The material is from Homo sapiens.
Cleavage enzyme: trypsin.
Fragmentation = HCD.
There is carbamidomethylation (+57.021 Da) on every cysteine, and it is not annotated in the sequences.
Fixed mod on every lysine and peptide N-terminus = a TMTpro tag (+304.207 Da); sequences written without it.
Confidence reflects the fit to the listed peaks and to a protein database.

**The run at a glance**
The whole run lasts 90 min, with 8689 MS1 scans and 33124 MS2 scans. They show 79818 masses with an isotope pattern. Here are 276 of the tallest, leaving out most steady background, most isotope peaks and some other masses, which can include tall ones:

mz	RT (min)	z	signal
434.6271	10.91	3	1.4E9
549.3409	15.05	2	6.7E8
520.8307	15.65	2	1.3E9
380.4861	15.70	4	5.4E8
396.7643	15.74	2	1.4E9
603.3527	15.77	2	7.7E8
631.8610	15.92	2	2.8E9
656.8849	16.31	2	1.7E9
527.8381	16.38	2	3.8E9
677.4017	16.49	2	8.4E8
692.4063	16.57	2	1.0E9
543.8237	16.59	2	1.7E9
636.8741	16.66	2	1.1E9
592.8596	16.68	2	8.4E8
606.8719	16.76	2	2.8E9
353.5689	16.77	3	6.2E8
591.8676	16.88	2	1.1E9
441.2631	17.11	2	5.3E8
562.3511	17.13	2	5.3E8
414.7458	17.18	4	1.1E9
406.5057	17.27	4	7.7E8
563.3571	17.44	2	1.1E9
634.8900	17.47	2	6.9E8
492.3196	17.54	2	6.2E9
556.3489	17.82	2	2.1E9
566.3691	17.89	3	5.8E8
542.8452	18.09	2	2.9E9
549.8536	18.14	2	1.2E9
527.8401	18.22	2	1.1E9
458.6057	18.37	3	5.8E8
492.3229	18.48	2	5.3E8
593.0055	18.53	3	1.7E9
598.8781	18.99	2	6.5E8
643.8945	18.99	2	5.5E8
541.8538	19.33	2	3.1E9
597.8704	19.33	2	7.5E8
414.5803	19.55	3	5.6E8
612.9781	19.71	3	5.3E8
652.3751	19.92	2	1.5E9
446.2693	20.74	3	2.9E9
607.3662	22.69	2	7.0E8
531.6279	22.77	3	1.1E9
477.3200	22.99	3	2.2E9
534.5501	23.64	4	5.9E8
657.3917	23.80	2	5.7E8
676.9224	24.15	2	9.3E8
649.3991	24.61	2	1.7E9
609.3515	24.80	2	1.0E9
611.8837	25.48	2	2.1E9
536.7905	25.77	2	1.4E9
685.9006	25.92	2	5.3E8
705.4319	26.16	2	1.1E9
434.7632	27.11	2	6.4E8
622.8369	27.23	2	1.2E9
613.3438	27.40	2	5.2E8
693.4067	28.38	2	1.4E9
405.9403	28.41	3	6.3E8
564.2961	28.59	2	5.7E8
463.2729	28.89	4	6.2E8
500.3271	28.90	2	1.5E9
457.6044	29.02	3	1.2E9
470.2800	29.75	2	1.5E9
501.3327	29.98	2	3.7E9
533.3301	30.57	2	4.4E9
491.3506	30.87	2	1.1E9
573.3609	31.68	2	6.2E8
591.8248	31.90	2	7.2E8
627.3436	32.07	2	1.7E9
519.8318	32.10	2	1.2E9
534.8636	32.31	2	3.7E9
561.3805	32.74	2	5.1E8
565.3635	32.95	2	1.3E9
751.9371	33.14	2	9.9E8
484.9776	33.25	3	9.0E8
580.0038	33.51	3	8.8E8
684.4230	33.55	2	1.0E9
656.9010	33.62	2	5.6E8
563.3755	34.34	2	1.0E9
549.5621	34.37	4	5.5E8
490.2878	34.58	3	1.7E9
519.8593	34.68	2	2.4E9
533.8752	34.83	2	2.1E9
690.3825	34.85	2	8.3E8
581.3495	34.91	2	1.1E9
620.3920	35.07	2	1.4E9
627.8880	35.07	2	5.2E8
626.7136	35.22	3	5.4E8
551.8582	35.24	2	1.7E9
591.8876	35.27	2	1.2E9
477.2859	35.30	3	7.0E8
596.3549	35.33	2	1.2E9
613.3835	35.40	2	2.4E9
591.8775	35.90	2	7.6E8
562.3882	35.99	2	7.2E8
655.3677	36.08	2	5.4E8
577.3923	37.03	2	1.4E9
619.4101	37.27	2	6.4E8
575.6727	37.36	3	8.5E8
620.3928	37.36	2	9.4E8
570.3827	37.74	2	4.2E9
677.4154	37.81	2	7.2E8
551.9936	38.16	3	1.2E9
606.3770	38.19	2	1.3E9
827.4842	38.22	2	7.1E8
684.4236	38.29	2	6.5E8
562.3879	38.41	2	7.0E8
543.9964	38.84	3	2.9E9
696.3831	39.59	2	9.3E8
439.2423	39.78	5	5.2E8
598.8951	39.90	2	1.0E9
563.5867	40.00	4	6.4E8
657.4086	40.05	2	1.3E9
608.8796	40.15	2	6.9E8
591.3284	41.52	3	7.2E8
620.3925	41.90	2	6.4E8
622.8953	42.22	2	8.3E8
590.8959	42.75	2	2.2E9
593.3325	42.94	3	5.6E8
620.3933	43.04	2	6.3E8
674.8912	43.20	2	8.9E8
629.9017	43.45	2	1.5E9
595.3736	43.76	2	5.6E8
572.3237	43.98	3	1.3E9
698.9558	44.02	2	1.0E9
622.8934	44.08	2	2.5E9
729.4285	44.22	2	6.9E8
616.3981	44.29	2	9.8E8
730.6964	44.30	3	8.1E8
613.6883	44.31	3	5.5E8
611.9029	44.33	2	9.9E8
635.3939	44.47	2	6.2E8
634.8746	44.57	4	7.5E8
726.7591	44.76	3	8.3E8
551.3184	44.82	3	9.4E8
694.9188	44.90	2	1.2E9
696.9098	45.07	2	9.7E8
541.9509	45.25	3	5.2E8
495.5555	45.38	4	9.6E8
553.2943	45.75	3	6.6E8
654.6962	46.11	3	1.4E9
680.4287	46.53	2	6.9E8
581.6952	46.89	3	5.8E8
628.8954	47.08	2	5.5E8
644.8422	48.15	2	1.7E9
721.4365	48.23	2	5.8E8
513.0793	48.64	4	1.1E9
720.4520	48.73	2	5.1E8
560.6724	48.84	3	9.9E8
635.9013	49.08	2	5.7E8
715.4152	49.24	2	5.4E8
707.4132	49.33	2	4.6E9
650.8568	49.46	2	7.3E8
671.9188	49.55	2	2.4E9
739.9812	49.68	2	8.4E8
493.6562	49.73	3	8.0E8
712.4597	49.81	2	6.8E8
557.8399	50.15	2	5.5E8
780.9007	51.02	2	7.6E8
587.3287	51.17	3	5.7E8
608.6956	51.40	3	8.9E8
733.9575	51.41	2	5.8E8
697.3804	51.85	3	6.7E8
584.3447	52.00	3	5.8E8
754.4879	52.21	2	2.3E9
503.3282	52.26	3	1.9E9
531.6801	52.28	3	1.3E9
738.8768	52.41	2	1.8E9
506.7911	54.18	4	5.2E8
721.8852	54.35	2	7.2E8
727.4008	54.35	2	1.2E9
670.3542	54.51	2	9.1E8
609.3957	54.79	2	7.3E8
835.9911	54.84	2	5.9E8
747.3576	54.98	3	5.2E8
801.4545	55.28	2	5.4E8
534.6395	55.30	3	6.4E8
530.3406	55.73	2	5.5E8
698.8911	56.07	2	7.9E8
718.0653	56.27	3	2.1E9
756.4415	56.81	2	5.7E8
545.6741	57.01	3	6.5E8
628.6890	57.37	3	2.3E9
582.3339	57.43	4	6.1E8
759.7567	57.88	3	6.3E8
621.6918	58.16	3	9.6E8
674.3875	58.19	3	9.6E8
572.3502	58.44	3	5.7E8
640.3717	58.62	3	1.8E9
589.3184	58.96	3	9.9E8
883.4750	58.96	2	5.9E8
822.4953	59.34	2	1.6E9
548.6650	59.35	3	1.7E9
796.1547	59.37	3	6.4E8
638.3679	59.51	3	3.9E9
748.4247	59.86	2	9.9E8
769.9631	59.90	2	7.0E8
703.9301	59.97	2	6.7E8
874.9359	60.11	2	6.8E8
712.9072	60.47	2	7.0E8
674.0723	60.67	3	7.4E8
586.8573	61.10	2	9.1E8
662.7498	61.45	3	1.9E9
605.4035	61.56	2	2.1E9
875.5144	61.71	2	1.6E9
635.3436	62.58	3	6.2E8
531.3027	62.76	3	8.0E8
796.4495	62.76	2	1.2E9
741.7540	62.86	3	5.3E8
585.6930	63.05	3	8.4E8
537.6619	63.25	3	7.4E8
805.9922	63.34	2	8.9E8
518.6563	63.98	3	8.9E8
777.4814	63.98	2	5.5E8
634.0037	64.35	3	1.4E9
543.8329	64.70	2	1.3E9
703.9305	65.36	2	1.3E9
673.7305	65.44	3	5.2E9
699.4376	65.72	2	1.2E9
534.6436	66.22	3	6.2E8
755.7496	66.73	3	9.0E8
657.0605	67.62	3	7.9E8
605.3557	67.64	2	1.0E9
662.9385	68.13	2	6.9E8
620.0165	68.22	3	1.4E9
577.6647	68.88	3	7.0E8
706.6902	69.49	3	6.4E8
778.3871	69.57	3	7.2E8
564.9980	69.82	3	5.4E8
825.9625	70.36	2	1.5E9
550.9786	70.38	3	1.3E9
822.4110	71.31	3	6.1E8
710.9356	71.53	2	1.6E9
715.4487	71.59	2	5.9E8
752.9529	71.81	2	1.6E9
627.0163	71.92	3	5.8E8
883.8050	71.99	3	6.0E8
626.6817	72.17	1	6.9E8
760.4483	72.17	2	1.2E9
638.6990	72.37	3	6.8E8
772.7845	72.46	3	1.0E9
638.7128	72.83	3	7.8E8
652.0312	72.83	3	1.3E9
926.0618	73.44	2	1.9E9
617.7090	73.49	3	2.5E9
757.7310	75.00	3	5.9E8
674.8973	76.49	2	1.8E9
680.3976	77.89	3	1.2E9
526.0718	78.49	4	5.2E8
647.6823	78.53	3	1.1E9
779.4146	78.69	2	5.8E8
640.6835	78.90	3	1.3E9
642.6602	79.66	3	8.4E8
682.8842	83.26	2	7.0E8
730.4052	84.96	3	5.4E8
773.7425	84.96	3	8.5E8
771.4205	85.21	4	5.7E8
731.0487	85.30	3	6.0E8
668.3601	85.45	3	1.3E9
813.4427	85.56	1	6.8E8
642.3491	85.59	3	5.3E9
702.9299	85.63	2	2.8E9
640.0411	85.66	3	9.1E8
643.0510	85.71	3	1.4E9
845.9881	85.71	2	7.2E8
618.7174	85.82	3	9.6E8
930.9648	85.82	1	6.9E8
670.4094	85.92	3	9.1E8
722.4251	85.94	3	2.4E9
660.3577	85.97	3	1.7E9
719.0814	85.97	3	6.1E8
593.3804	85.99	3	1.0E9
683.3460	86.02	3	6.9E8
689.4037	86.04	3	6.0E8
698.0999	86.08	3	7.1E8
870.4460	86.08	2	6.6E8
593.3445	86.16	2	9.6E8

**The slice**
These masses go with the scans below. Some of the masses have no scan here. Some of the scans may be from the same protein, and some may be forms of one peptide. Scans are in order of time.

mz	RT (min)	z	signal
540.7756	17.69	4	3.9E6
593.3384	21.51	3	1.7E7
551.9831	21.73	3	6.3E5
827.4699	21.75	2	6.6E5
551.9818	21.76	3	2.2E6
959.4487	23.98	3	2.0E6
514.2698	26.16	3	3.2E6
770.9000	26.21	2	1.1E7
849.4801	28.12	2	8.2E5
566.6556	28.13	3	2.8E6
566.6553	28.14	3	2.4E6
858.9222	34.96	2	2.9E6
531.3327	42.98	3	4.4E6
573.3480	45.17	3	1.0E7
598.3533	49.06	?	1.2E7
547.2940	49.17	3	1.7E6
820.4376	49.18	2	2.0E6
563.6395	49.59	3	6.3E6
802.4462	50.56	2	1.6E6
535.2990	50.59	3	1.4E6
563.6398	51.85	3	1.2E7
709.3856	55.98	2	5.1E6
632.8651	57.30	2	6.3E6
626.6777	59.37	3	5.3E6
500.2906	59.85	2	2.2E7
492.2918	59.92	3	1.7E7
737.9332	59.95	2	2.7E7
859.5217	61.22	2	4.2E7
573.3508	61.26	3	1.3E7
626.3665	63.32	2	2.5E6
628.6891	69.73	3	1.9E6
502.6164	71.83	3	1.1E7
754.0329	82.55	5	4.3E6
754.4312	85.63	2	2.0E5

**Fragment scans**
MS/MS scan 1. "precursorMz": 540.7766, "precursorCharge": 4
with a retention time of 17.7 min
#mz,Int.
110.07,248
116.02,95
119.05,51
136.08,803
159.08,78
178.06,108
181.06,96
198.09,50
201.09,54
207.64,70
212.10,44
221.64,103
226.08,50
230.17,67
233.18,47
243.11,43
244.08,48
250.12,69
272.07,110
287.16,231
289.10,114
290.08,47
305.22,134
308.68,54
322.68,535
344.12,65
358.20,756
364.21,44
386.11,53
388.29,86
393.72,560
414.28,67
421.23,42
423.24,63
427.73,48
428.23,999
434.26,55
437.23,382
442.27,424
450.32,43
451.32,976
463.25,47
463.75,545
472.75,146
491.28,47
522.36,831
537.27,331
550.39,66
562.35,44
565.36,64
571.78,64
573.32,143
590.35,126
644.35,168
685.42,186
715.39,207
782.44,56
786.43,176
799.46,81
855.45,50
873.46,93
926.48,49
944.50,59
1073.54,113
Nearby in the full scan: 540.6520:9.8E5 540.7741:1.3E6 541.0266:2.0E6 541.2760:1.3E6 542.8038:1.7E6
Top candidate: HMAAASAECQNYAK
Confidence in the match: confident, 99%
Explained peaks:
110.07 → imm(H)
136.08 → imm(Y)
159.08 → AS internal
201.09 → AE internal
221.64 → b(1)++
243.11 → QN internal
272.07 → EC-H2O internal
287.16 → b(2)++
289.10 → CQ internal
290.08 → EC internal
305.22 → tag ion
322.68 → b(3)++
358.20 → b(4)++
393.72 → b(5)++
414.28 → a(1)+
428.23 → b(6)-H2O++
437.23 → b(6)++
442.27 → b(1)+
451.32 → y(1)+
463.75 → b(7)-H2O++
472.75 → b(7)++
522.36 → y(2)+
537.27 → b(8)++
573.32 → b(2)+
644.35 → b(3)+
685.42 → y(3)+
715.39 → b(4)+
782.44 → y(4)-NH3+
786.43 → b(5)+
799.46 → y(4)+
855.45 → b(6)-H2O+
873.46 → b(6)+
926.48 → b(7)-H2O+
944.50 → b(7)+
1073.54 → b(8)+

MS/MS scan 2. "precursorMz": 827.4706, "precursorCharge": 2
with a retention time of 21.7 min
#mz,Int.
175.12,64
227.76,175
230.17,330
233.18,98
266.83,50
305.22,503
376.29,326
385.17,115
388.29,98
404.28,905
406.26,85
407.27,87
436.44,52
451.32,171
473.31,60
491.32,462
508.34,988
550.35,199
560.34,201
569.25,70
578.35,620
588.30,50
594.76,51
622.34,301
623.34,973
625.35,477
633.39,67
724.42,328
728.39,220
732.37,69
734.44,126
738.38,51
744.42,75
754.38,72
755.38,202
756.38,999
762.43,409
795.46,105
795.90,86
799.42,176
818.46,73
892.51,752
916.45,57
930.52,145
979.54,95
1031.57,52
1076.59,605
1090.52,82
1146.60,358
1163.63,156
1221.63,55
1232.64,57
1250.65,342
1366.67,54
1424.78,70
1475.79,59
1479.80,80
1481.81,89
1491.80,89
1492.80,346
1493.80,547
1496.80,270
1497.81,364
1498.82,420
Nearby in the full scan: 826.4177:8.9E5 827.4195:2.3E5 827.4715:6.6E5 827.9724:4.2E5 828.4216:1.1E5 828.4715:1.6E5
Top candidate: VSSPSPATDGK
Confidence in the match: confident, 99%
Explained peaks:
305.22 → tag ion
376.29 → a(1)+
385.17 → PATD internal
404.28 → b(1)+
451.32 → y(1)+
473.31 → b(2)-H2O+
491.32 → b(2)+
508.34 → y(2)+
550.35 → a(3)+
560.34 → b(3)-H2O+
569.25 → PSPATD internal
578.35 → b(3)+
724.42 → y(4)+
734.44 → a(5)+
744.42 → b(5)-H2O+
762.43 → b(5)+
795.46 → y(5)+
818.46 → precursor-H2O++
892.51 → y(6)+
930.52 → b(7)+
979.54 → y(7)+
1031.57 → b(8)+
1076.59 → y(8)+
1146.60 → b(9)+
1163.63 → y(9)+
1232.64 → y(10)-H2O+
1250.65 → y(10)+

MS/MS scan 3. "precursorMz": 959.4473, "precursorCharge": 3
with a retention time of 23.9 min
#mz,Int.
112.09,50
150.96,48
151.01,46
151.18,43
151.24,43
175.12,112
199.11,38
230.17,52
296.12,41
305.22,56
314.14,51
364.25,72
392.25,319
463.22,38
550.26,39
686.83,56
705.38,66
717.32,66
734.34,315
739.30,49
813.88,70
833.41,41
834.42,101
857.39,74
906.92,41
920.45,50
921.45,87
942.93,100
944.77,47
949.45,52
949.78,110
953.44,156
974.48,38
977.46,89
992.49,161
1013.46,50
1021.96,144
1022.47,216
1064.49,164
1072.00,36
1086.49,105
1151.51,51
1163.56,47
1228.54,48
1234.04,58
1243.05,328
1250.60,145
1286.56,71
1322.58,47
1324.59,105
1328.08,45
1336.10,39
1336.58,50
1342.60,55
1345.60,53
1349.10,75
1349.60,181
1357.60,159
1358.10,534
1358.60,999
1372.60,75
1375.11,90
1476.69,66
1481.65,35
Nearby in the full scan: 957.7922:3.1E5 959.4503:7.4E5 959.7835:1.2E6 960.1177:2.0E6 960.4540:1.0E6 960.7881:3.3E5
Top candidate: SPSEESAPTTSPESVSGSVPSSGSSGR, carrying a sodium ion in place of a proton (+21.982 Da) at an undetermined site
Confidence in the match: probable, 90%
Explained peaks:
112.09 → imm(R-NH3)
175.12 → y(1)+
199.11 → PT internal
296.12 → PSE-H2O internal
305.22 → tag ion
314.14 → PSE internal
364.25 → a(1)+
392.25 → b(1)+
463.22 → y(5)+
550.26 → y(6)+
705.38 → b(4)+
717.32 → y(8)-NH3+
734.34 → y(8)+
833.41 → y(9)+
834.42 → b(5)+
920.45 → y(10)+
921.45 → b(6)+
942.93 → y(20)++
953.44 → precursor-H2O+++
974.48 → b(7)-H2O+
977.46 → y(11)+
992.49 → b(7)+
1013.46 → y(22)-NH3++
1021.96 → y(22)++
1022.47 → y(22)++ iso1
1064.49 → y(12)+
1086.49 → y(23)++
1163.56 → y(13)+
1234.04 → y(26)-H2O++
1243.05 → y(26)++
1250.60 → y(14)+
1481.65 → y(16)-NH3+

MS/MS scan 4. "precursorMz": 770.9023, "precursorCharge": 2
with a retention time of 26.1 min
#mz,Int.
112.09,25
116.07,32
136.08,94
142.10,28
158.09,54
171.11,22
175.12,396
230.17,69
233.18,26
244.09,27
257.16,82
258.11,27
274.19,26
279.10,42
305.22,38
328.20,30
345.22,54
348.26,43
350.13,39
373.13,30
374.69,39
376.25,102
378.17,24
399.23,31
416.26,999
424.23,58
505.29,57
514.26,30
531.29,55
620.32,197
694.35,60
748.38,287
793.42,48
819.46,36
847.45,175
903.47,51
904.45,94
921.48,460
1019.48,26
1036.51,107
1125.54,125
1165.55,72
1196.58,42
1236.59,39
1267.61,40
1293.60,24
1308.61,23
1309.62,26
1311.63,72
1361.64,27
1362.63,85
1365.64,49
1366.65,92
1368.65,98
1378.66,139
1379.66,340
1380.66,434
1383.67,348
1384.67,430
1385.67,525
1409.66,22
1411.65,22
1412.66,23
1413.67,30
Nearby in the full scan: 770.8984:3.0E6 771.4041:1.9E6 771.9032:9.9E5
Top candidate: AEDQVYDAAVR
Confidence in the match: confident, 99%
Explained peaks:
112.09 → imm(R-NH3)
136.08 → imm(Y)
158.09 → y(1)-NH3+
171.11 → AV internal
175.12 → y(1)+
244.09 → DQ internal
257.16 → y(2)-NH3+
258.11 → DAA internal
274.19 → y(2)+
279.10 → YD internal
305.22 → tag ion
328.20 → y(3)-NH3+
345.22 → y(3)+
348.26 → a(1)+
350.13 → YDA internal
373.13 → EDQ internal
376.25 → b(1)+
378.17 → VYD internal
399.23 → y(4)-NH3+
416.26 → y(4)+
505.29 → b(2)+
514.26 → y(5)-NH3+
531.29 → y(5)+
620.32 → b(3)+
694.35 → y(6)+
748.38 → b(4)+
793.42 → y(7)+
819.46 → a(5)+
847.45 → b(5)+
903.47 → y(8)-H2O+
904.45 → y(8)-NH3+
921.48 → y(8)+
1019.48 → y(9)-NH3+
1036.51 → y(9)+
1125.54 → b(7)+
1165.55 → y(10)+
1196.58 → b(8)+
1267.61 → b(9)+

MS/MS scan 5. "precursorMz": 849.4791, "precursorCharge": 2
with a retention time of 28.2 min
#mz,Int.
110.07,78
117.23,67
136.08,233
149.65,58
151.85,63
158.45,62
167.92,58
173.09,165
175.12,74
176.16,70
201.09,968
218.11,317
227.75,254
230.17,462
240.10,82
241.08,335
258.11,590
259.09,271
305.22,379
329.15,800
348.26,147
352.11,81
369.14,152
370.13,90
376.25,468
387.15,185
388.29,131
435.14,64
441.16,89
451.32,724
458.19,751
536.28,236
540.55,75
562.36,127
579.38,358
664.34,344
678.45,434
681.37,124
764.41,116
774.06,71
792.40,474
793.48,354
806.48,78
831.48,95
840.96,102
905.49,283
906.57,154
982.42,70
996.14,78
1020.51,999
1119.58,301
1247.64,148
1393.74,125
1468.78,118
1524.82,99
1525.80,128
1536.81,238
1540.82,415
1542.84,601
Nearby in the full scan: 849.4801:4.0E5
Top candidate: ACQQLDVQK
Confidence in the match: confident, 99%
Explained peaks:
305.22 → tag ion
348.26 → a(1)+
376.25 → b(1)+
451.32 → y(1)+
536.28 → b(2)+
562.36 → y(2)-NH3+
579.38 → y(2)+
664.34 → b(3)+
678.45 → y(3)+
764.41 → a(4)+
792.40 → b(4)+
793.48 → y(4)+
840.96 → precursor-NH3++
905.49 → b(5)+
906.57 → y(5)+
1020.51 → b(6)+
1119.58 → b(7)+
1247.64 → b(8)+

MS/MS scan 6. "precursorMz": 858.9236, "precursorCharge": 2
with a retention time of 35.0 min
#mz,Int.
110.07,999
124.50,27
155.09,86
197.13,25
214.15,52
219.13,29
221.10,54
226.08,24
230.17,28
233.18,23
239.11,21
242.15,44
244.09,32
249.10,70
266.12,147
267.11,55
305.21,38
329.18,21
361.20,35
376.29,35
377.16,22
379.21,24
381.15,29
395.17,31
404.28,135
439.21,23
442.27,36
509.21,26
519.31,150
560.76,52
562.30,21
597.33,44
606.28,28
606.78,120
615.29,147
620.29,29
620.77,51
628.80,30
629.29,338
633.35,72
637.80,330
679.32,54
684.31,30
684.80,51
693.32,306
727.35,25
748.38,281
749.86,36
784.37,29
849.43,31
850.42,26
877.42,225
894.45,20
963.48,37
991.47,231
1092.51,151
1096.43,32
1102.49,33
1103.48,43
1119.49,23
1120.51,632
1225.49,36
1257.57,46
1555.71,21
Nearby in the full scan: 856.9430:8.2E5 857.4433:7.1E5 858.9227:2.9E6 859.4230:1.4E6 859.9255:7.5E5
Top candidate: VDNDENEHQLSL
Confidence in the match: confident, 99%
Explained peaks:
110.07 → imm(H)
214.15 → QL-CO internal
219.13 → y(2)+
226.08 → EN-H2O internal
239.11 → EH-CO internal
242.15 → QL internal
244.09 → EN internal
249.10 → EH-H2O internal
266.12 → HQ internal
267.11 → EH internal
305.21 → tag ion
329.18 → QLS internal
376.29 → a(1)+
377.16 → EHQ-H2O internal
379.21 → HQL internal
381.15 → NEH internal
395.17 → EHQ internal
404.28 → b(1)+
442.27 → y(4)-H2O+
509.21 → NEHQ internal
519.31 → b(2)+
597.33 → y(5)+
620.29 → b(8)-H2O++
620.77 → b(8)-NH3++
629.29 → b(8)++
633.35 → b(3)+
684.31 → b(9)-H2O++
684.80 → b(9)-NH3++
693.32 → b(9)++
748.38 → b(4)+
749.86 → b(10)++
784.37 → b(11)-H2O++
849.43 → a(5)+
850.42 → precursor-NH3++
877.42 → b(5)+
963.48 → a(6)+
991.47 → b(6)+
1092.51 → a(7)+
1102.49 → b(7)-H2O+
1103.48 → b(7)-NH3+
1120.51 → b(7)+
1257.57 → b(8)+

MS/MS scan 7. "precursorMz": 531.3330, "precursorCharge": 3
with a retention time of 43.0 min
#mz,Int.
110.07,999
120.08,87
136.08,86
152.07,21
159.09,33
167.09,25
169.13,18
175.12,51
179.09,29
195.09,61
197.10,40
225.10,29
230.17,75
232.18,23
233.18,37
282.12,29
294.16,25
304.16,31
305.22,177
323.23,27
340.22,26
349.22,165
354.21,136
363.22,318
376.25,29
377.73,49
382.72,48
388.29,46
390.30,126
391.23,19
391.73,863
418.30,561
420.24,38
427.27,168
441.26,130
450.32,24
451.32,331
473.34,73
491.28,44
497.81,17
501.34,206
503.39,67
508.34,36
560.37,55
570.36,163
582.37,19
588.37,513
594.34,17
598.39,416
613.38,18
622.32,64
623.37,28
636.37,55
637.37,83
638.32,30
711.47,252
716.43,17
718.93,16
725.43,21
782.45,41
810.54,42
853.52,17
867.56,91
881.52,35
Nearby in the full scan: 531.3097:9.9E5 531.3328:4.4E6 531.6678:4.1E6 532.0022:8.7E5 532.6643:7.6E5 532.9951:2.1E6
Top candidate: PVSHGVIFK
Confidence in the match: confident, 99%
Explained peaks:
110.07 → imm(H)
120.08 → imm(F)
167.09 → HG-CO internal
195.09 → HG internal
197.10 → SH-CO internal
225.10 → SH internal
282.12 → SHG internal
294.16 → HGV internal
305.22 → tag ion
354.21 → b(4)-H2O++
363.22 → b(4)++
382.72 → b(5)-H2O++
391.73 → b(5)++
441.26 → b(6)++
451.32 → y(1)+
473.34 → a(2)+
497.81 → b(7)++
501.34 → b(2)+
560.37 → a(3)+
570.36 → b(3)-H2O+
588.37 → b(3)+
598.39 → y(2)+
711.47 → y(3)+
725.43 → b(4)+
782.45 → b(5)+
810.54 → y(4)+
853.52 → a(6)+
867.56 → y(5)+
881.52 → b(6)+

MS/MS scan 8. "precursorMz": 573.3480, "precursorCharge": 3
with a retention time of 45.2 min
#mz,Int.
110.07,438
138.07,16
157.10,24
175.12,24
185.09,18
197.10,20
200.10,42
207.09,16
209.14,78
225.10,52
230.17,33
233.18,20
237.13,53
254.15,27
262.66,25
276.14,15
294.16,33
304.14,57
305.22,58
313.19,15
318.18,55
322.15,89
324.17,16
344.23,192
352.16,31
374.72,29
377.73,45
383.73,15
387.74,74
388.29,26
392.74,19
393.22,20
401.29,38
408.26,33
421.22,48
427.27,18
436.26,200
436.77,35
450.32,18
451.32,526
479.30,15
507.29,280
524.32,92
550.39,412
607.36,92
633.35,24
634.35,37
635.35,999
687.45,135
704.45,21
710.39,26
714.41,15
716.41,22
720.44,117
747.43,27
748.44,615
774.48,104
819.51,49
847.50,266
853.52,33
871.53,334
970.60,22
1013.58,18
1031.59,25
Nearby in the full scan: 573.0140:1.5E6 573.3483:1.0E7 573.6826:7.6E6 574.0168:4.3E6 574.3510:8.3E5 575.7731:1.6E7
Top candidate: MAQLVPSHVK
Confidence in the match: confident, 99%
Explained peaks:
110.07 → imm(H)
157.10 → PS-CO internal
185.09 → PS internal
197.10 → SH-CO internal
200.10 → AQ internal
207.09 → SH-H2O internal
209.14 → HV-CO internal
225.10 → SH internal
237.13 → HV internal
304.14 → PSH-H2O internal
305.22 → tag ion
313.19 → AQL internal
322.15 → PSH internal
324.17 → SHV internal
344.23 → y(3)++
387.74 → y(4)++
408.26 → a(1)+
421.22 → VPSH internal
427.27 → y(5)-H2O++
436.26 → b(1)+
451.32 → y(1)+
479.30 → a(2)+
507.29 → b(2)+
550.39 → y(2)+
607.36 → a(3)+
635.35 → b(3)+
687.45 → y(3)+
720.44 → a(4)+
748.44 → b(4)+
774.48 → y(4)+
819.51 → a(5)+
847.50 → b(5)+
853.52 → y(5)-H2O+
871.53 → y(5)+
970.60 → y(6)+
1013.58 → b(7)-H2O+
1031.59 → b(7)+

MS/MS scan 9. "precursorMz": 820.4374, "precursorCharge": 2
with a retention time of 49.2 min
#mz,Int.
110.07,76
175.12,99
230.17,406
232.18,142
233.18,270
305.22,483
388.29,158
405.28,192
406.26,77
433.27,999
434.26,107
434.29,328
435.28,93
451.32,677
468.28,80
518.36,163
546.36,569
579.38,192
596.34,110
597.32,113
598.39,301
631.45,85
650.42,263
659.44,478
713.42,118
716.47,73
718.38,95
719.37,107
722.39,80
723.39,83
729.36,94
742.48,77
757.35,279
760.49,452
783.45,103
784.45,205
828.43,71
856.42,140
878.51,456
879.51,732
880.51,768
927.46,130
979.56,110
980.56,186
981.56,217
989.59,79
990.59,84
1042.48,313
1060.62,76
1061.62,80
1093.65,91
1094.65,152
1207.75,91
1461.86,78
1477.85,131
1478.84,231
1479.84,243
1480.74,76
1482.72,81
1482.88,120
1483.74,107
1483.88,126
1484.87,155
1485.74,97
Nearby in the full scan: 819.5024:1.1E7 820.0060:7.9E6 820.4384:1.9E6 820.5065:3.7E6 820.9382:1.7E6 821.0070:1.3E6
Top candidate: EYCVADFK
Confidence in the match: confident, 99%
Explained peaks:
305.22 → tag ion
406.26 → a(1)+
434.26 → b(1)+
451.32 → y(1)+
597.32 → b(2)+
598.39 → y(2)+
713.42 → y(3)+
729.36 → a(3)+
757.35 → b(3)+
784.45 → y(4)+
828.43 → a(4)+
856.42 → b(4)+
927.46 → b(5)+
1042.48 → b(6)+
Probable co-eluting peptide: QILTPMAQK, 2+, precursor 819.50. Ions: b(2)+ 546.36, y(2)+ 579.38, y(3)+ 650.42, b(3)+ 659.44, b(4)+ 760.49, y(5)+ 878.51, y(6)+ 979.56

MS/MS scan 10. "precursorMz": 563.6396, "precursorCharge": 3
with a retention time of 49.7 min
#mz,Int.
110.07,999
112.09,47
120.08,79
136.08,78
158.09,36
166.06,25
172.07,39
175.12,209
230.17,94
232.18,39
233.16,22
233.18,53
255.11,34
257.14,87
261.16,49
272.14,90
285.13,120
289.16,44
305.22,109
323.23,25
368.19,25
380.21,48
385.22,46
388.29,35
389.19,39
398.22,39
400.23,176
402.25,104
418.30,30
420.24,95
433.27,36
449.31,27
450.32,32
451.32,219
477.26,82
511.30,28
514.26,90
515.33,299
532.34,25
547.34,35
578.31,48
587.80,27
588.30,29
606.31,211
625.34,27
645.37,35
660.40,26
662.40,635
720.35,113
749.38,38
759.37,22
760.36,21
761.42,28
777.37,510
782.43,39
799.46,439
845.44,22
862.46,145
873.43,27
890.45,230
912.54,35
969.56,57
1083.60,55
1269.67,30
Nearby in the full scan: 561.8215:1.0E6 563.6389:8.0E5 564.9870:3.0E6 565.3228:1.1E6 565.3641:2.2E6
Top candidate: N[+0.9840]GENGIHFLLNR
Confidence in the match: confident, 99%
Explained peaks:
110.07 → imm(H)
112.09 → imm(R-NH3)
120.08 → imm(F)
158.09 → y(1)-NH3+
172.07 → NG internal
175.12 → y(1)+
233.16 → FL-CO internal
257.14 → HF-CO internal
261.16 → FL internal
272.14 → y(2)-NH3+
285.13 → HF internal
289.16 → y(2)+
305.22 → tag ion
385.22 → y(3)-NH3+
398.22 → IHF internal
400.23 → y(6)++
402.25 → y(3)+
420.24 → b(1)+
477.26 → b(2)+
511.30 → IHFL internal
514.26 → b(7)++
515.33 → y(4)+
578.31 → a(3)+
587.80 → b(8)++
588.30 → b(3)-H2O+
606.31 → b(3)+
645.37 → y(5)-NH3+
662.40 → y(5)+
720.35 → b(4)+
749.38 → b(11)-NH3++
759.37 → b(5)-H2O+
777.37 → b(5)+
782.43 → y(6)-NH3+
799.46 → y(6)+
862.46 → a(6)+
873.43 → b(6)-NH3+
890.45 → b(6)+
912.54 → y(7)+
969.56 → y(8)+
1083.60 → y(9)+
1269.67 → y(11)+

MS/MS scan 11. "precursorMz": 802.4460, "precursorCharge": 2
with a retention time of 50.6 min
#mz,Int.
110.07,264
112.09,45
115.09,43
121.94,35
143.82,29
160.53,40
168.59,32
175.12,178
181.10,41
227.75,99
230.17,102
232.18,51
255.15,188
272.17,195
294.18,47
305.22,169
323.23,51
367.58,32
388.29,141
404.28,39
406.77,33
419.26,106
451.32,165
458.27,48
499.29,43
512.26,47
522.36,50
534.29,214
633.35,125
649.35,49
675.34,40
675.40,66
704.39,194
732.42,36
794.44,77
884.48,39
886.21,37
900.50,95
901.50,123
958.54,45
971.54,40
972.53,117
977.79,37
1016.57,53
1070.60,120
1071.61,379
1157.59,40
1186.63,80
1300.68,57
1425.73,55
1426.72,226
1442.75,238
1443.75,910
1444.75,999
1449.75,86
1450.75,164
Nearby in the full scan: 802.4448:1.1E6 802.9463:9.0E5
Top candidate: NDVAPTLMSVPR
Confidence in the match: confident, 99%
Explained peaks:
112.09 → imm(R-NH3)
175.12 → y(1)+
255.15 → y(2)-NH3+
272.17 → y(2)+
305.22 → tag ion
419.26 → b(1)+
458.27 → y(4)+
534.29 → b(2)+
633.35 → b(3)+
704.39 → b(4)+
884.48 → b(6)-H2O+
900.50 → y(8)+
971.54 → y(9)+
1070.60 → y(10)+

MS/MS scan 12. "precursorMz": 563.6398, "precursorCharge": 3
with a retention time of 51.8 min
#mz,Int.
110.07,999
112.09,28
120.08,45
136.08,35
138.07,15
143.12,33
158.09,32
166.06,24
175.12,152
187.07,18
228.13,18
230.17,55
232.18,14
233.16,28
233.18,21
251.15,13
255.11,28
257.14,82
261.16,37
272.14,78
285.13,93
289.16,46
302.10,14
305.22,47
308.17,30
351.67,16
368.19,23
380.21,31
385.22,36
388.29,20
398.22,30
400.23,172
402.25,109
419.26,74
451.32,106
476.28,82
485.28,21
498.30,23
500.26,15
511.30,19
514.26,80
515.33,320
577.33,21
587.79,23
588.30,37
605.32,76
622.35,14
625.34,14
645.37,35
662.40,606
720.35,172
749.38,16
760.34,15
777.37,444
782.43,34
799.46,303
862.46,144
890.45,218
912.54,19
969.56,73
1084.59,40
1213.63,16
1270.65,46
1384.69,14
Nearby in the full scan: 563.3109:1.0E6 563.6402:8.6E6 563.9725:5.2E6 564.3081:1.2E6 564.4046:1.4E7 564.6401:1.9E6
The same precursor as scan 10, but 2 min later. A modification may sit on another residue here, which would move the fragments between the two sites. Recurring here: that scan's y(2)+, y(3)+, y(4)+, y(5)+, y(6)+, y(6)++, y(7)+ and y(8)+.
Top candidate: NGEN[+0.9840]GIHFLLNR
Confidence in the match: confident, 99%
Explained peaks:
110.07 → imm(H)
112.09 → imm(R-NH3)
120.08 → imm(F)
158.09 → y(1)-NH3+
175.12 → y(1)+
187.07 → GE internal
228.13 → LN internal
233.16 → FL-CO internal
251.15 → IH internal
257.14 → HF-CO internal
261.16 → FL internal
272.14 → y(2)-NH3+
285.13 → HF internal
289.16 → y(2)+
302.10 → GEN[+0.9840] internal
305.22 → tag ion
308.17 → GIH internal
385.22 → y(3)-NH3+
398.22 → IHF internal
400.23 → y(6)++
402.25 → y(3)+
419.26 → b(1)+
476.28 → b(2)+
485.28 → y(8)++
498.30 → y(4)-NH3+
511.30 → IHFL internal
514.26 → b(7)++
515.33 → y(4)+
577.33 → a(3)+
587.79 → b(8)++
588.30 → b(3)-NH3+
605.32 → b(3)+
645.37 → y(5)-NH3+
662.40 → y(5)+
720.35 → b(4)+
749.38 → a(5)+
760.34 → b(5)-NH3+
777.37 → b(5)+
782.43 → y(6)-NH3+
799.46 → y(6)+
862.46 → a(6)+
890.45 → b(6)+
912.54 → y(7)+
969.56 → y(8)+
1084.59 → y(9)+
1213.63 → y(10)+
1270.65 → y(11)+

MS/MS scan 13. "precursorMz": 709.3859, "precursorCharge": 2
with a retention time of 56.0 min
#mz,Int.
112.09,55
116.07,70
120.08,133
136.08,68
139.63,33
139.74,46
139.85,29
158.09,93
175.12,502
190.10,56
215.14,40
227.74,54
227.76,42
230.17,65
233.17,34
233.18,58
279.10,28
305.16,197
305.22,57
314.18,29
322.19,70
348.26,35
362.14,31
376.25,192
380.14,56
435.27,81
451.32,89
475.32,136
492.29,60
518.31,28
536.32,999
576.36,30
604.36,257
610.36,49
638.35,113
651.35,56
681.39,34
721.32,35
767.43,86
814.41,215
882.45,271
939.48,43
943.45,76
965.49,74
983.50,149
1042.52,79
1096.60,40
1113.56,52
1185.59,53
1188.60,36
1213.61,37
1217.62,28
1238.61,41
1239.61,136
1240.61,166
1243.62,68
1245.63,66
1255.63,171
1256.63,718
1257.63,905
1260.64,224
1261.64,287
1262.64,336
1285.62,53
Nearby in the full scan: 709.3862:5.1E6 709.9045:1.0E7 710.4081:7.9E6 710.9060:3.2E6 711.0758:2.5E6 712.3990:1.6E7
Top candidate: AVEYDTLFR
Confidence in the match: confident, 99%
Explained peaks:
112.09 → imm(R-NH3)
120.08 → imm(F)
136.08 → imm(Y)
158.09 → y(1)-NH3+
175.12 → y(1)+
215.14 → TL internal
279.10 → YD internal
305.16 → y(2)-NH3+
305.22 → tag ion
322.19 → y(2)+
348.26 → a(1)+
362.14 → YDT-H2O internal
376.25 → b(1)+
380.14 → YDT internal
435.27 → y(3)+
475.32 → b(2)+
518.31 → y(4)-H2O+
536.32 → y(4)+
576.36 → a(3)+
604.36 → b(3)+
651.35 → y(5)+
767.43 → b(4)+
814.41 → y(6)+
882.45 → b(5)+
943.45 → y(7)+
965.49 → b(6)-H2O+
983.50 → b(6)+
1042.52 → y(8)+

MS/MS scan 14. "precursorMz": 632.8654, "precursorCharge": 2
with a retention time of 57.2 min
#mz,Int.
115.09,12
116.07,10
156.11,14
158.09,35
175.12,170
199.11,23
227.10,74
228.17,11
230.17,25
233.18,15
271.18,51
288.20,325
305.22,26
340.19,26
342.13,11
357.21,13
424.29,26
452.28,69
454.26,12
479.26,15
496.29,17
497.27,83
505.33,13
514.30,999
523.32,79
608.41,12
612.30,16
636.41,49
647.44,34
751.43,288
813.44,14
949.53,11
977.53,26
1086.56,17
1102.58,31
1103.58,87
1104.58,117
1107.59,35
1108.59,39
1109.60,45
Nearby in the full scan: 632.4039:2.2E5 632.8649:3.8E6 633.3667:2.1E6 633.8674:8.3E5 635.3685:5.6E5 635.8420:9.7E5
Top candidate: FAIDPELR
Confidence in the match: confident, 99%
Explained peaks:
158.09 → y(1)-NH3+
175.12 → y(1)+
199.11 → PE-CO internal
227.10 → PE internal
271.18 → y(2)-NH3+
288.20 → y(2)+
305.22 → tag ion
340.19 → PEL internal
342.13 → DPE internal
424.29 → a(1)+
452.28 → b(1)+
496.29 → y(4)-H2O+
497.27 → y(4)-NH3+
514.30 → y(4)+
523.32 → b(2)+
608.41 → a(3)+
612.30 → y(5)-NH3+
636.41 → b(3)+
751.43 → b(4)+
813.44 → y(7)+
949.53 → a(6)+
977.53 → b(6)+

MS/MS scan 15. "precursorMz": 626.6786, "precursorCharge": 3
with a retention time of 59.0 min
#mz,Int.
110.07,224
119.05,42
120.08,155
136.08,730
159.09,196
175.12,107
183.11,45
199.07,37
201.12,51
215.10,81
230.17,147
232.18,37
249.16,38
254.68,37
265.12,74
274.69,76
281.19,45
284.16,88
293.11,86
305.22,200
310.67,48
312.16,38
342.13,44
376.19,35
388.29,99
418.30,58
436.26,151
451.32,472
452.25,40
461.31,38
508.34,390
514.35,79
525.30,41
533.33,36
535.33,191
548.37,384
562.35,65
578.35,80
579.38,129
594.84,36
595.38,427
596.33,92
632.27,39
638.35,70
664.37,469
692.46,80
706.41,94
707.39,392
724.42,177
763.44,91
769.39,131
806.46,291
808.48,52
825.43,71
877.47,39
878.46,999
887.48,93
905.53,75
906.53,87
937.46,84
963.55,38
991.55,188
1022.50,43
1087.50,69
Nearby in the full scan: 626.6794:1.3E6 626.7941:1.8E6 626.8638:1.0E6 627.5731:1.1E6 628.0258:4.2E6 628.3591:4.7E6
Top candidate: MVEVDIYESGK
Confidence in the match: confident, 99%
Explained peaks:
136.08 → imm(Y)
215.10 → VD internal
254.68 → y(2)++
265.12 → YE-CO internal
293.11 → YE internal
305.22 → tag ion
436.26 → b(1)+
451.32 → y(1)+
508.34 → y(2)+
535.33 → b(2)+
578.35 → y(3)-NH3+
595.38 → y(3)+
664.37 → b(3)+
706.41 → y(4)-H2O+
707.39 → y(4)-NH3+
724.42 → y(4)+
763.44 → b(4)+
878.46 → b(5)+
887.48 → y(5)+
963.55 → a(6)+
991.55 → b(6)+

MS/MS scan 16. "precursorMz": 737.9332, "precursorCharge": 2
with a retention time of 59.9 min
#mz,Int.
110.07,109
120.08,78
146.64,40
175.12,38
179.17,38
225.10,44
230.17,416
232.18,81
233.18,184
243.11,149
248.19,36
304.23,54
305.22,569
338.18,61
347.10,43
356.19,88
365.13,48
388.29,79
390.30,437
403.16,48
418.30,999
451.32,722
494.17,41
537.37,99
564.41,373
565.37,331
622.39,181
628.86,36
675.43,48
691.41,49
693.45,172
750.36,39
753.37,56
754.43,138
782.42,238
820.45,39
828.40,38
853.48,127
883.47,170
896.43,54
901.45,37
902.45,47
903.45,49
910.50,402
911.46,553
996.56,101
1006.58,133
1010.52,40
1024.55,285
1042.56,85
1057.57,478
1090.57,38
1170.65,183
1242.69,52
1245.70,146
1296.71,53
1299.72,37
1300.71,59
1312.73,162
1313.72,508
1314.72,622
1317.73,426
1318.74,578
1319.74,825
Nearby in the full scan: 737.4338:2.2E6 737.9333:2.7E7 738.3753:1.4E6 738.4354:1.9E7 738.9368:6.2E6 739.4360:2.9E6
Top candidate: LFGCELK
Confidence in the match: confident, 99%
Explained peaks:
120.08 → imm(F)
305.22 → tag ion
347.10 → GCE internal
365.13 → FGC internal
390.30 → a(1)+
403.16 → CEL internal
418.30 → b(1)+
451.32 → y(1)+
494.17 → FGCE internal
537.37 → a(2)+
564.41 → y(2)+
565.37 → b(2)+
622.39 → b(3)+
675.43 → y(3)-H2O+
693.45 → y(3)+
782.42 → b(4)+
853.48 → y(4)+
883.47 → a(5)+
910.50 → y(5)+
911.46 → b(5)+
996.56 → a(6)+
1024.55 → b(6)+
1057.57 → y(6)+

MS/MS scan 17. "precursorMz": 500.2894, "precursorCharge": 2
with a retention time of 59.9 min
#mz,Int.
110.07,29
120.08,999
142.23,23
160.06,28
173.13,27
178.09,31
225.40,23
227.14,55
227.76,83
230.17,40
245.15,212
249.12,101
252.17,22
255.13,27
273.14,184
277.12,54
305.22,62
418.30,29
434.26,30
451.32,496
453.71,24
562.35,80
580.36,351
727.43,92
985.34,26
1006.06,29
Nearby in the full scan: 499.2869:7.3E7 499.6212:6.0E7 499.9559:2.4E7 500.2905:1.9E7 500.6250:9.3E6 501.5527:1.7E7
Top candidate: unidentified

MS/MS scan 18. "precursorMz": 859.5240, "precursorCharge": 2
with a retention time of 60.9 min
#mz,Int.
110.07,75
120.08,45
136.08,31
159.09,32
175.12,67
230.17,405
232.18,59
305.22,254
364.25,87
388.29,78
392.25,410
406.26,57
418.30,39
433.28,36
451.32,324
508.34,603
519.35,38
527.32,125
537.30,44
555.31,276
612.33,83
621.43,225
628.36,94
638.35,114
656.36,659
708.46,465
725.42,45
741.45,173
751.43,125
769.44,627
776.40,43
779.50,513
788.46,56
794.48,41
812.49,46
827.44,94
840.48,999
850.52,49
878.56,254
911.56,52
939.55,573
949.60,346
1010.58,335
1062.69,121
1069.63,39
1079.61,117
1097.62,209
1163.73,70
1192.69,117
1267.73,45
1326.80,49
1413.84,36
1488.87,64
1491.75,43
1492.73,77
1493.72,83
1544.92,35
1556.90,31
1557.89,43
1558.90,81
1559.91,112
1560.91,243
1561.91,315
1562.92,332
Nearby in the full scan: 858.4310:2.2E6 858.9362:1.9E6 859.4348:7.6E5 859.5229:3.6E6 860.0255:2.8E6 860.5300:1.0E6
Top candidate: SYTIAVASLGK
Confidence in the match: confident, 99%
Explained peaks:
136.08 → imm(Y)
305.22 → tag ion
364.25 → a(1)+
392.25 → b(1)+
451.32 → y(1)+
508.34 → y(2)+
527.32 → a(2)+
537.30 → b(2)-H2O+
555.31 → b(2)+
621.43 → y(3)+
628.36 → a(3)+
638.35 → b(3)-H2O+
656.36 → b(3)+
708.46 → y(4)+
741.45 → a(4)+
751.43 → b(4)-H2O+
769.44 → b(4)+
779.50 → y(5)+
812.49 → a(5)+
840.48 → b(5)+
850.52 → precursor-H2O++
878.56 → y(6)+
911.56 → a(6)+
939.55 → b(6)+
949.60 → y(7)+
1010.58 → b(7)+
1062.69 → y(8)+
1069.63 → a(8)+
1079.61 → b(8)-H2O+
1097.62 → b(8)+
1163.73 → y(9)+
1192.69 → b(9)-H2O+
1267.73 → b(10)+
1326.80 → y(10)+

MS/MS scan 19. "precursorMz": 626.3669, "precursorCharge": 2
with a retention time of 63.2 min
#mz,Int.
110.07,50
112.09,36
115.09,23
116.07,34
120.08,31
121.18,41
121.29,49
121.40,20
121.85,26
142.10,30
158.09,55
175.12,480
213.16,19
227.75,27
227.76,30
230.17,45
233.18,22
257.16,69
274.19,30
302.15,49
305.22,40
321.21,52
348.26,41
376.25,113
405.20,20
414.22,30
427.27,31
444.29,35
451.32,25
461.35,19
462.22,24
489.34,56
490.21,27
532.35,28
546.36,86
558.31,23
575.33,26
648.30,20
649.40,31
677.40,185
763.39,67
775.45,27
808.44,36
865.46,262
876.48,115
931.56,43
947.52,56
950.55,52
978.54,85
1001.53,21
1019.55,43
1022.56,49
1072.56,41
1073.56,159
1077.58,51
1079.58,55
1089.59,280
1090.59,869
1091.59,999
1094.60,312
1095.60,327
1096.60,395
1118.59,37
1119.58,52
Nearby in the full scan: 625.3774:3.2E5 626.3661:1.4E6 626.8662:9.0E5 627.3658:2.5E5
Top candidate: ALGMMGLVR
Confidence in the match: confident, 99%
Explained peaks:
112.09 → imm(R-NH3)
158.09 → y(1)-NH3+
175.12 → y(1)+
257.16 → y(2)-NH3+
274.19 → y(2)+
302.15 → LGM internal
305.22 → tag ion
348.26 → a(1)+
376.25 → b(1)+
427.27 → y(4)-NH3+
444.29 → y(4)+
489.34 → b(2)+
546.36 → b(3)+
558.31 → y(5)-NH3+
575.33 → y(5)+
649.40 → a(4)+
677.40 → b(4)+
763.39 → y(7)+
808.44 → b(5)+
865.46 → b(6)+
876.48 → y(8)+
950.55 → a(7)+
978.54 → b(7)+

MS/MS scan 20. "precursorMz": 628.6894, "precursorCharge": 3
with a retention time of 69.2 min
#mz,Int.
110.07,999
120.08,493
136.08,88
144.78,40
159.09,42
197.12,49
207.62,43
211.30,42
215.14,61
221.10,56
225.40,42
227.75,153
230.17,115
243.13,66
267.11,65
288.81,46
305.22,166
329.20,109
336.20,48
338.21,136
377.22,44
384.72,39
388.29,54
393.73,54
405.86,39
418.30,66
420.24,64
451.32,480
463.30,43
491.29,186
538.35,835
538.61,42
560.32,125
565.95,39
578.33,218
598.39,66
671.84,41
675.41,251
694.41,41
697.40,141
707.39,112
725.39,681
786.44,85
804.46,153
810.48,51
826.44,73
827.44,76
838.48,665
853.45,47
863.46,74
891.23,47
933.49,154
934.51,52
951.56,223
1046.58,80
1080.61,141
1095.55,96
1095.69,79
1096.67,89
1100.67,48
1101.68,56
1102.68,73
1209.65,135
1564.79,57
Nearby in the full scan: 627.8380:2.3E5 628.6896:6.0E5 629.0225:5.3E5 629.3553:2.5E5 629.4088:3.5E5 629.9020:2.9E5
Top candidate: WSFLLEEHSK
Confidence in the match: confident, 99%
Explained peaks:
110.07 → imm(H)
120.08 → imm(F)
159.09 → imm(W)
215.14 → LE-CO internal
243.13 → LE internal
267.11 → EH internal
305.22 → tag ion
329.20 → y(3)-H2O++
338.21 → y(3)++
393.73 → y(4)-H2O++
451.32 → y(1)+
463.30 → a(1)+
491.29 → b(1)+
538.35 → y(2)+
560.32 → b(2)-H2O+
578.33 → b(2)+
675.41 → y(3)+
697.40 → a(3)+
707.39 → b(3)-H2O+
725.39 → b(3)+
786.44 → y(4)-H2O+
804.46 → y(4)+
810.48 → a(4)+
838.48 → b(4)+
933.49 → y(5)+
951.56 → b(5)+
1046.58 → y(6)+
1080.61 → b(6)+
1209.65 → b(7)+

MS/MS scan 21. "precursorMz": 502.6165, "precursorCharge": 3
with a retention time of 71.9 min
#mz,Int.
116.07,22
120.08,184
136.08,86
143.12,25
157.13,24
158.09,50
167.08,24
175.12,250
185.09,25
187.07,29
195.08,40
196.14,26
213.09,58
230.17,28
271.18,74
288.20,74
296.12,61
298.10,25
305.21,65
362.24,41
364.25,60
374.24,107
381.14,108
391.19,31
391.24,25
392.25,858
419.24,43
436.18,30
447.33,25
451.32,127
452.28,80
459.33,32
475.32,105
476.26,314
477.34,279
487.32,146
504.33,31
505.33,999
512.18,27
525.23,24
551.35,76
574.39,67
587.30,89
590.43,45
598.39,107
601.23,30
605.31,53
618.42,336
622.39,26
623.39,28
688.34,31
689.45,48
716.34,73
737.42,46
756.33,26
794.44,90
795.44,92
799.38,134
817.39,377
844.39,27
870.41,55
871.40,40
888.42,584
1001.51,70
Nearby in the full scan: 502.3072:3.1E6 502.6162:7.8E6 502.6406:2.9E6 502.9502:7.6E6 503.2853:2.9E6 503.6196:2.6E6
Top candidate: SILAET[-18.0106]EGMLR
Confidence in the match: likely, 75%
Competing matches: SILAE[-18.0106]TEGMLR [unlikely, 15%]
Explained peaks for the first candidate:
158.09 → y(1)-NH3+
175.12 → y(1)+
185.09 → ET[-18.0106]-CO internal
187.07 → EG internal
195.08 → ET[-18.0106]-H2O internal
213.09 → ET[-18.0106] internal
271.18 → y(2)-NH3+
288.20 → y(2)+
305.21 → tag ion
364.25 → a(1)+
392.25 → b(1)+
419.24 → y(3)+
476.26 → y(4)+
477.34 → a(2)+
487.32 → b(2)-H2O+
505.33 → b(2)+
587.30 → y(5)-H2O+
605.31 → y(5)+
618.42 → b(3)+
688.34 → y(6)+
689.45 → b(4)+
799.38 → y(7)-H2O+
817.39 → y(7)+
870.41 → y(8)-H2O+
871.40 → y(8)-NH3+
888.42 → y(8)+
1001.51 → y(9)+

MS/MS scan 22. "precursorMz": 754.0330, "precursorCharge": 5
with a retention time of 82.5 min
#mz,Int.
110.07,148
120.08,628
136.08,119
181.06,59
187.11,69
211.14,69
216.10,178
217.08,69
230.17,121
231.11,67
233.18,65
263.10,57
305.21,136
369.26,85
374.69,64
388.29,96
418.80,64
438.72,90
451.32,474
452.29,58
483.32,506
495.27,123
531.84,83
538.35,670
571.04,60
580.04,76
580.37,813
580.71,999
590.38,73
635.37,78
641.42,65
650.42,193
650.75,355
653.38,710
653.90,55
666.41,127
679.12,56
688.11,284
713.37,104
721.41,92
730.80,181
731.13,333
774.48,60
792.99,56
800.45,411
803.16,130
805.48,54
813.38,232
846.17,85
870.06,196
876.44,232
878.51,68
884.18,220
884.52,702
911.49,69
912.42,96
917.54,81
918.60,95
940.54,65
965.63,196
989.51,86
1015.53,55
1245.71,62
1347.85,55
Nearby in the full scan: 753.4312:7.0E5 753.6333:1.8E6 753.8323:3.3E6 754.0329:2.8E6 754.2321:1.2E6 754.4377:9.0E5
Top candidate: KVEPPFKPLLQSEEDVSQFDSK via the M+2 peak
Confidence in the match: confident, 98%
Explained peaks:
120.08 → imm(F)
187.11 → VS internal
211.14 → PL internal
216.10 → QS internal
217.08 → SE internal
263.10 → FD internal
305.21 → tag ion
369.26 → b(1)++
418.80 → b(2)++
451.32 → y(1)+
452.29 → PLLQ internal
483.32 → b(3)++
531.84 → b(4)++
538.35 → y(2)+
580.37 → b(5)++
635.37 → y(3)-H2O+
650.42 → b(9)+++
650.75 → b(9)+++ iso1
653.38 → y(3)+
653.90 → b(6)++
688.11 → b(10)+++
730.80 → b(11)+++
731.13 → b(11)+++ iso1
774.48 → PPFK internal
800.45 → y(4)+
870.06 → b(7)++
884.18 → b(15)+++
884.52 → b(15)+++ iso1
911.49 → y(5)-NH3+
965.63 → b(3)+
1015.53 → y(6)+

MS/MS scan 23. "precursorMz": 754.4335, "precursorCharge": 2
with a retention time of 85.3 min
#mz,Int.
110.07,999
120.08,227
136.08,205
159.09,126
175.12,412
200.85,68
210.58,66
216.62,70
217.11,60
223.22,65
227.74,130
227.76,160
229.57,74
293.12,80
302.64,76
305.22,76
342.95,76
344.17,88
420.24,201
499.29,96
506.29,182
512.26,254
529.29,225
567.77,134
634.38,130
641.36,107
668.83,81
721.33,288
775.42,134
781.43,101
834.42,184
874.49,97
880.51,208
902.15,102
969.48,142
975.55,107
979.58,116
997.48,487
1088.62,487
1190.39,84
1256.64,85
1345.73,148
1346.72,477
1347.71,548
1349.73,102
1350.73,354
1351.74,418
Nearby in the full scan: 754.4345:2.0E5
Top candidate: DITVFVPAWR
Confidence in the match: confident, 99%
Explained peaks:
120.08 → imm(F)
159.09 → imm(W)
175.12 → y(1)+
305.22 → tag ion
344.17 → y(2)-NH3+
420.24 → b(1)+
512.26 → y(4)-NH3+
529.29 → y(4)+
634.38 → b(3)+
775.42 → y(6)+
874.49 → y(7)+
880.51 → b(5)+
975.55 → y(8)+
979.58 → b(6)+
1088.62 → y(9)+

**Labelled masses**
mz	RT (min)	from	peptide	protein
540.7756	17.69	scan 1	HMAAASAECQNYAK	RRBP1
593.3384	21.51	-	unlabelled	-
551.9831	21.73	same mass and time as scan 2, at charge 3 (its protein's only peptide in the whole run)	VSSPSPATDGK	PHF20L1 (rests on one peptide)
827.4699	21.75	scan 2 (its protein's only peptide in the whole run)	VSSPSPATDGK	PHF20L1 (rests on one peptide)
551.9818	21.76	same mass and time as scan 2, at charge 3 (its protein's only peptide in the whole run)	VSSPSPATDGK	PHF20L1 (rests on one peptide)
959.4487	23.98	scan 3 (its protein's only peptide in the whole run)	SPSEESAPTTSPESVSGSVPSSGSSGR and a sodium ion in place of a proton (+21.982 Da), position not fixed by the fragments	RAD23A (rests on one peptide)
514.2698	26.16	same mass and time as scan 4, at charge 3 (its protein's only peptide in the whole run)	AEDQVYDAAVR	KLHL7 (rests on one peptide)
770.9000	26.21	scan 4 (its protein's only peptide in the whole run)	AEDQVYDAAVR	KLHL7 (rests on one peptide)
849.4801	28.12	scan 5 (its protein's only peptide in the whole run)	ACQQLDVQK	GPATCH11 (rests on one peptide)
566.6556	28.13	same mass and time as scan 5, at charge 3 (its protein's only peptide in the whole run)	ACQQLDVQK	GPATCH11 (rests on one peptide)
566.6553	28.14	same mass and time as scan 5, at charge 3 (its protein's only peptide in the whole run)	ACQQLDVQK	GPATCH11 (rests on one peptide)
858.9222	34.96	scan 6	VDNDENEHQLSL	NPM1
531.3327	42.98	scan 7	PVSHGVIFK	SMARCAL1
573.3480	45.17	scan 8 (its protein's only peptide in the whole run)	MAQLVPSHVK	EPHX1 (rests on one peptide)
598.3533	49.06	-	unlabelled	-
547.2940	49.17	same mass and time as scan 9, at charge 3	EYCVADFK	CDKAL1
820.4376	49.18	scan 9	EYCVADFK	CDKAL1
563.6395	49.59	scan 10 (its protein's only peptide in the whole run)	N[+0.9840]GENGIHFLLNR	GRSF1 (rests on one peptide)
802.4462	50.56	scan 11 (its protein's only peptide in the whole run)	NDVAPTLMSVPR	CDH1 (rests on one peptide)
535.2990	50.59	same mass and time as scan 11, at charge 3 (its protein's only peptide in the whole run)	NDVAPTLMSVPR	CDH1 (rests on one peptide)
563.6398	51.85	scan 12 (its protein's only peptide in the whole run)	NGEN[+0.9840]GIHFLLNR	GRSF1 (rests on one peptide)
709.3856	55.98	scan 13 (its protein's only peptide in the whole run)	AVEYDTLFR	AP1G2 (rests on one peptide)
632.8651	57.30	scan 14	FAIDPELR	LIPE
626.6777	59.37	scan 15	MVEVDIYESGK	CDKAL1
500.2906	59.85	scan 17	unlabelled	-
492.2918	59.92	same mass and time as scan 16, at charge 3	LFGCELK	NPM1
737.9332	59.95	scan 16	LFGCELK	NPM1
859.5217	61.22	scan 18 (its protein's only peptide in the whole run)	SYTIAVASLGK	GLA (rests on one peptide)
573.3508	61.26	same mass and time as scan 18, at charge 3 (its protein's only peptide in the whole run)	SYTIAVASLGK	GLA (rests on one peptide)
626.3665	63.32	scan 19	ALGMMGLVR	LIPE
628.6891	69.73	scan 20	WSFLLEEHSK	SMARCAL1
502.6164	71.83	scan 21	SILAET[-18.0106]EGMLR (site uncertain)	RRBP1
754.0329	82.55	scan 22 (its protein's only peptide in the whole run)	KVEPPFKPLLQSEEDVSQFDSK via the M+2 peak	RPS6KB1 (rests on one peptide)
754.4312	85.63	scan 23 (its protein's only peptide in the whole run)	DITVFVPAWR	ZC3H12B (or a close relative) (rests on one peptide)

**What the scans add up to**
- Scans 1 and 21: 2 peptides of Ribosome-binding protein 1 (RRBP1, Q9P2E9). These scans cover residues 1133-1143 and 1208-1221 of its 1410 residues.
- Scans 6 and 16: 2 peptides of Nucleophosmin (NPM1, P06748). These scans cover residues 18-24 and 33-44 of its 294 residues.
- Scans 7 and 20: 2 peptides of SWI/SNF-related matrix-associated actin-dependent regulator of chromatin subfamily A-like protein 1 (SMARCAL1, Q9NZC9). These scans cover residues 64-72 and 372-381 of its 954 residues.
- Scans 9 and 15: 2 peptides of Threonylcarbamoyladenosine tRNA methylthiotransferase (CDKAL1, Q5VV42). These scans cover residues 336-343 and 474-484 of its 579 residues.
- Scans 14 and 19: 2 peptides of Hormone-sensitive lipase (LIPE, Q05469). These scans cover residues 516-523 and 802-810 of its 1076 residues.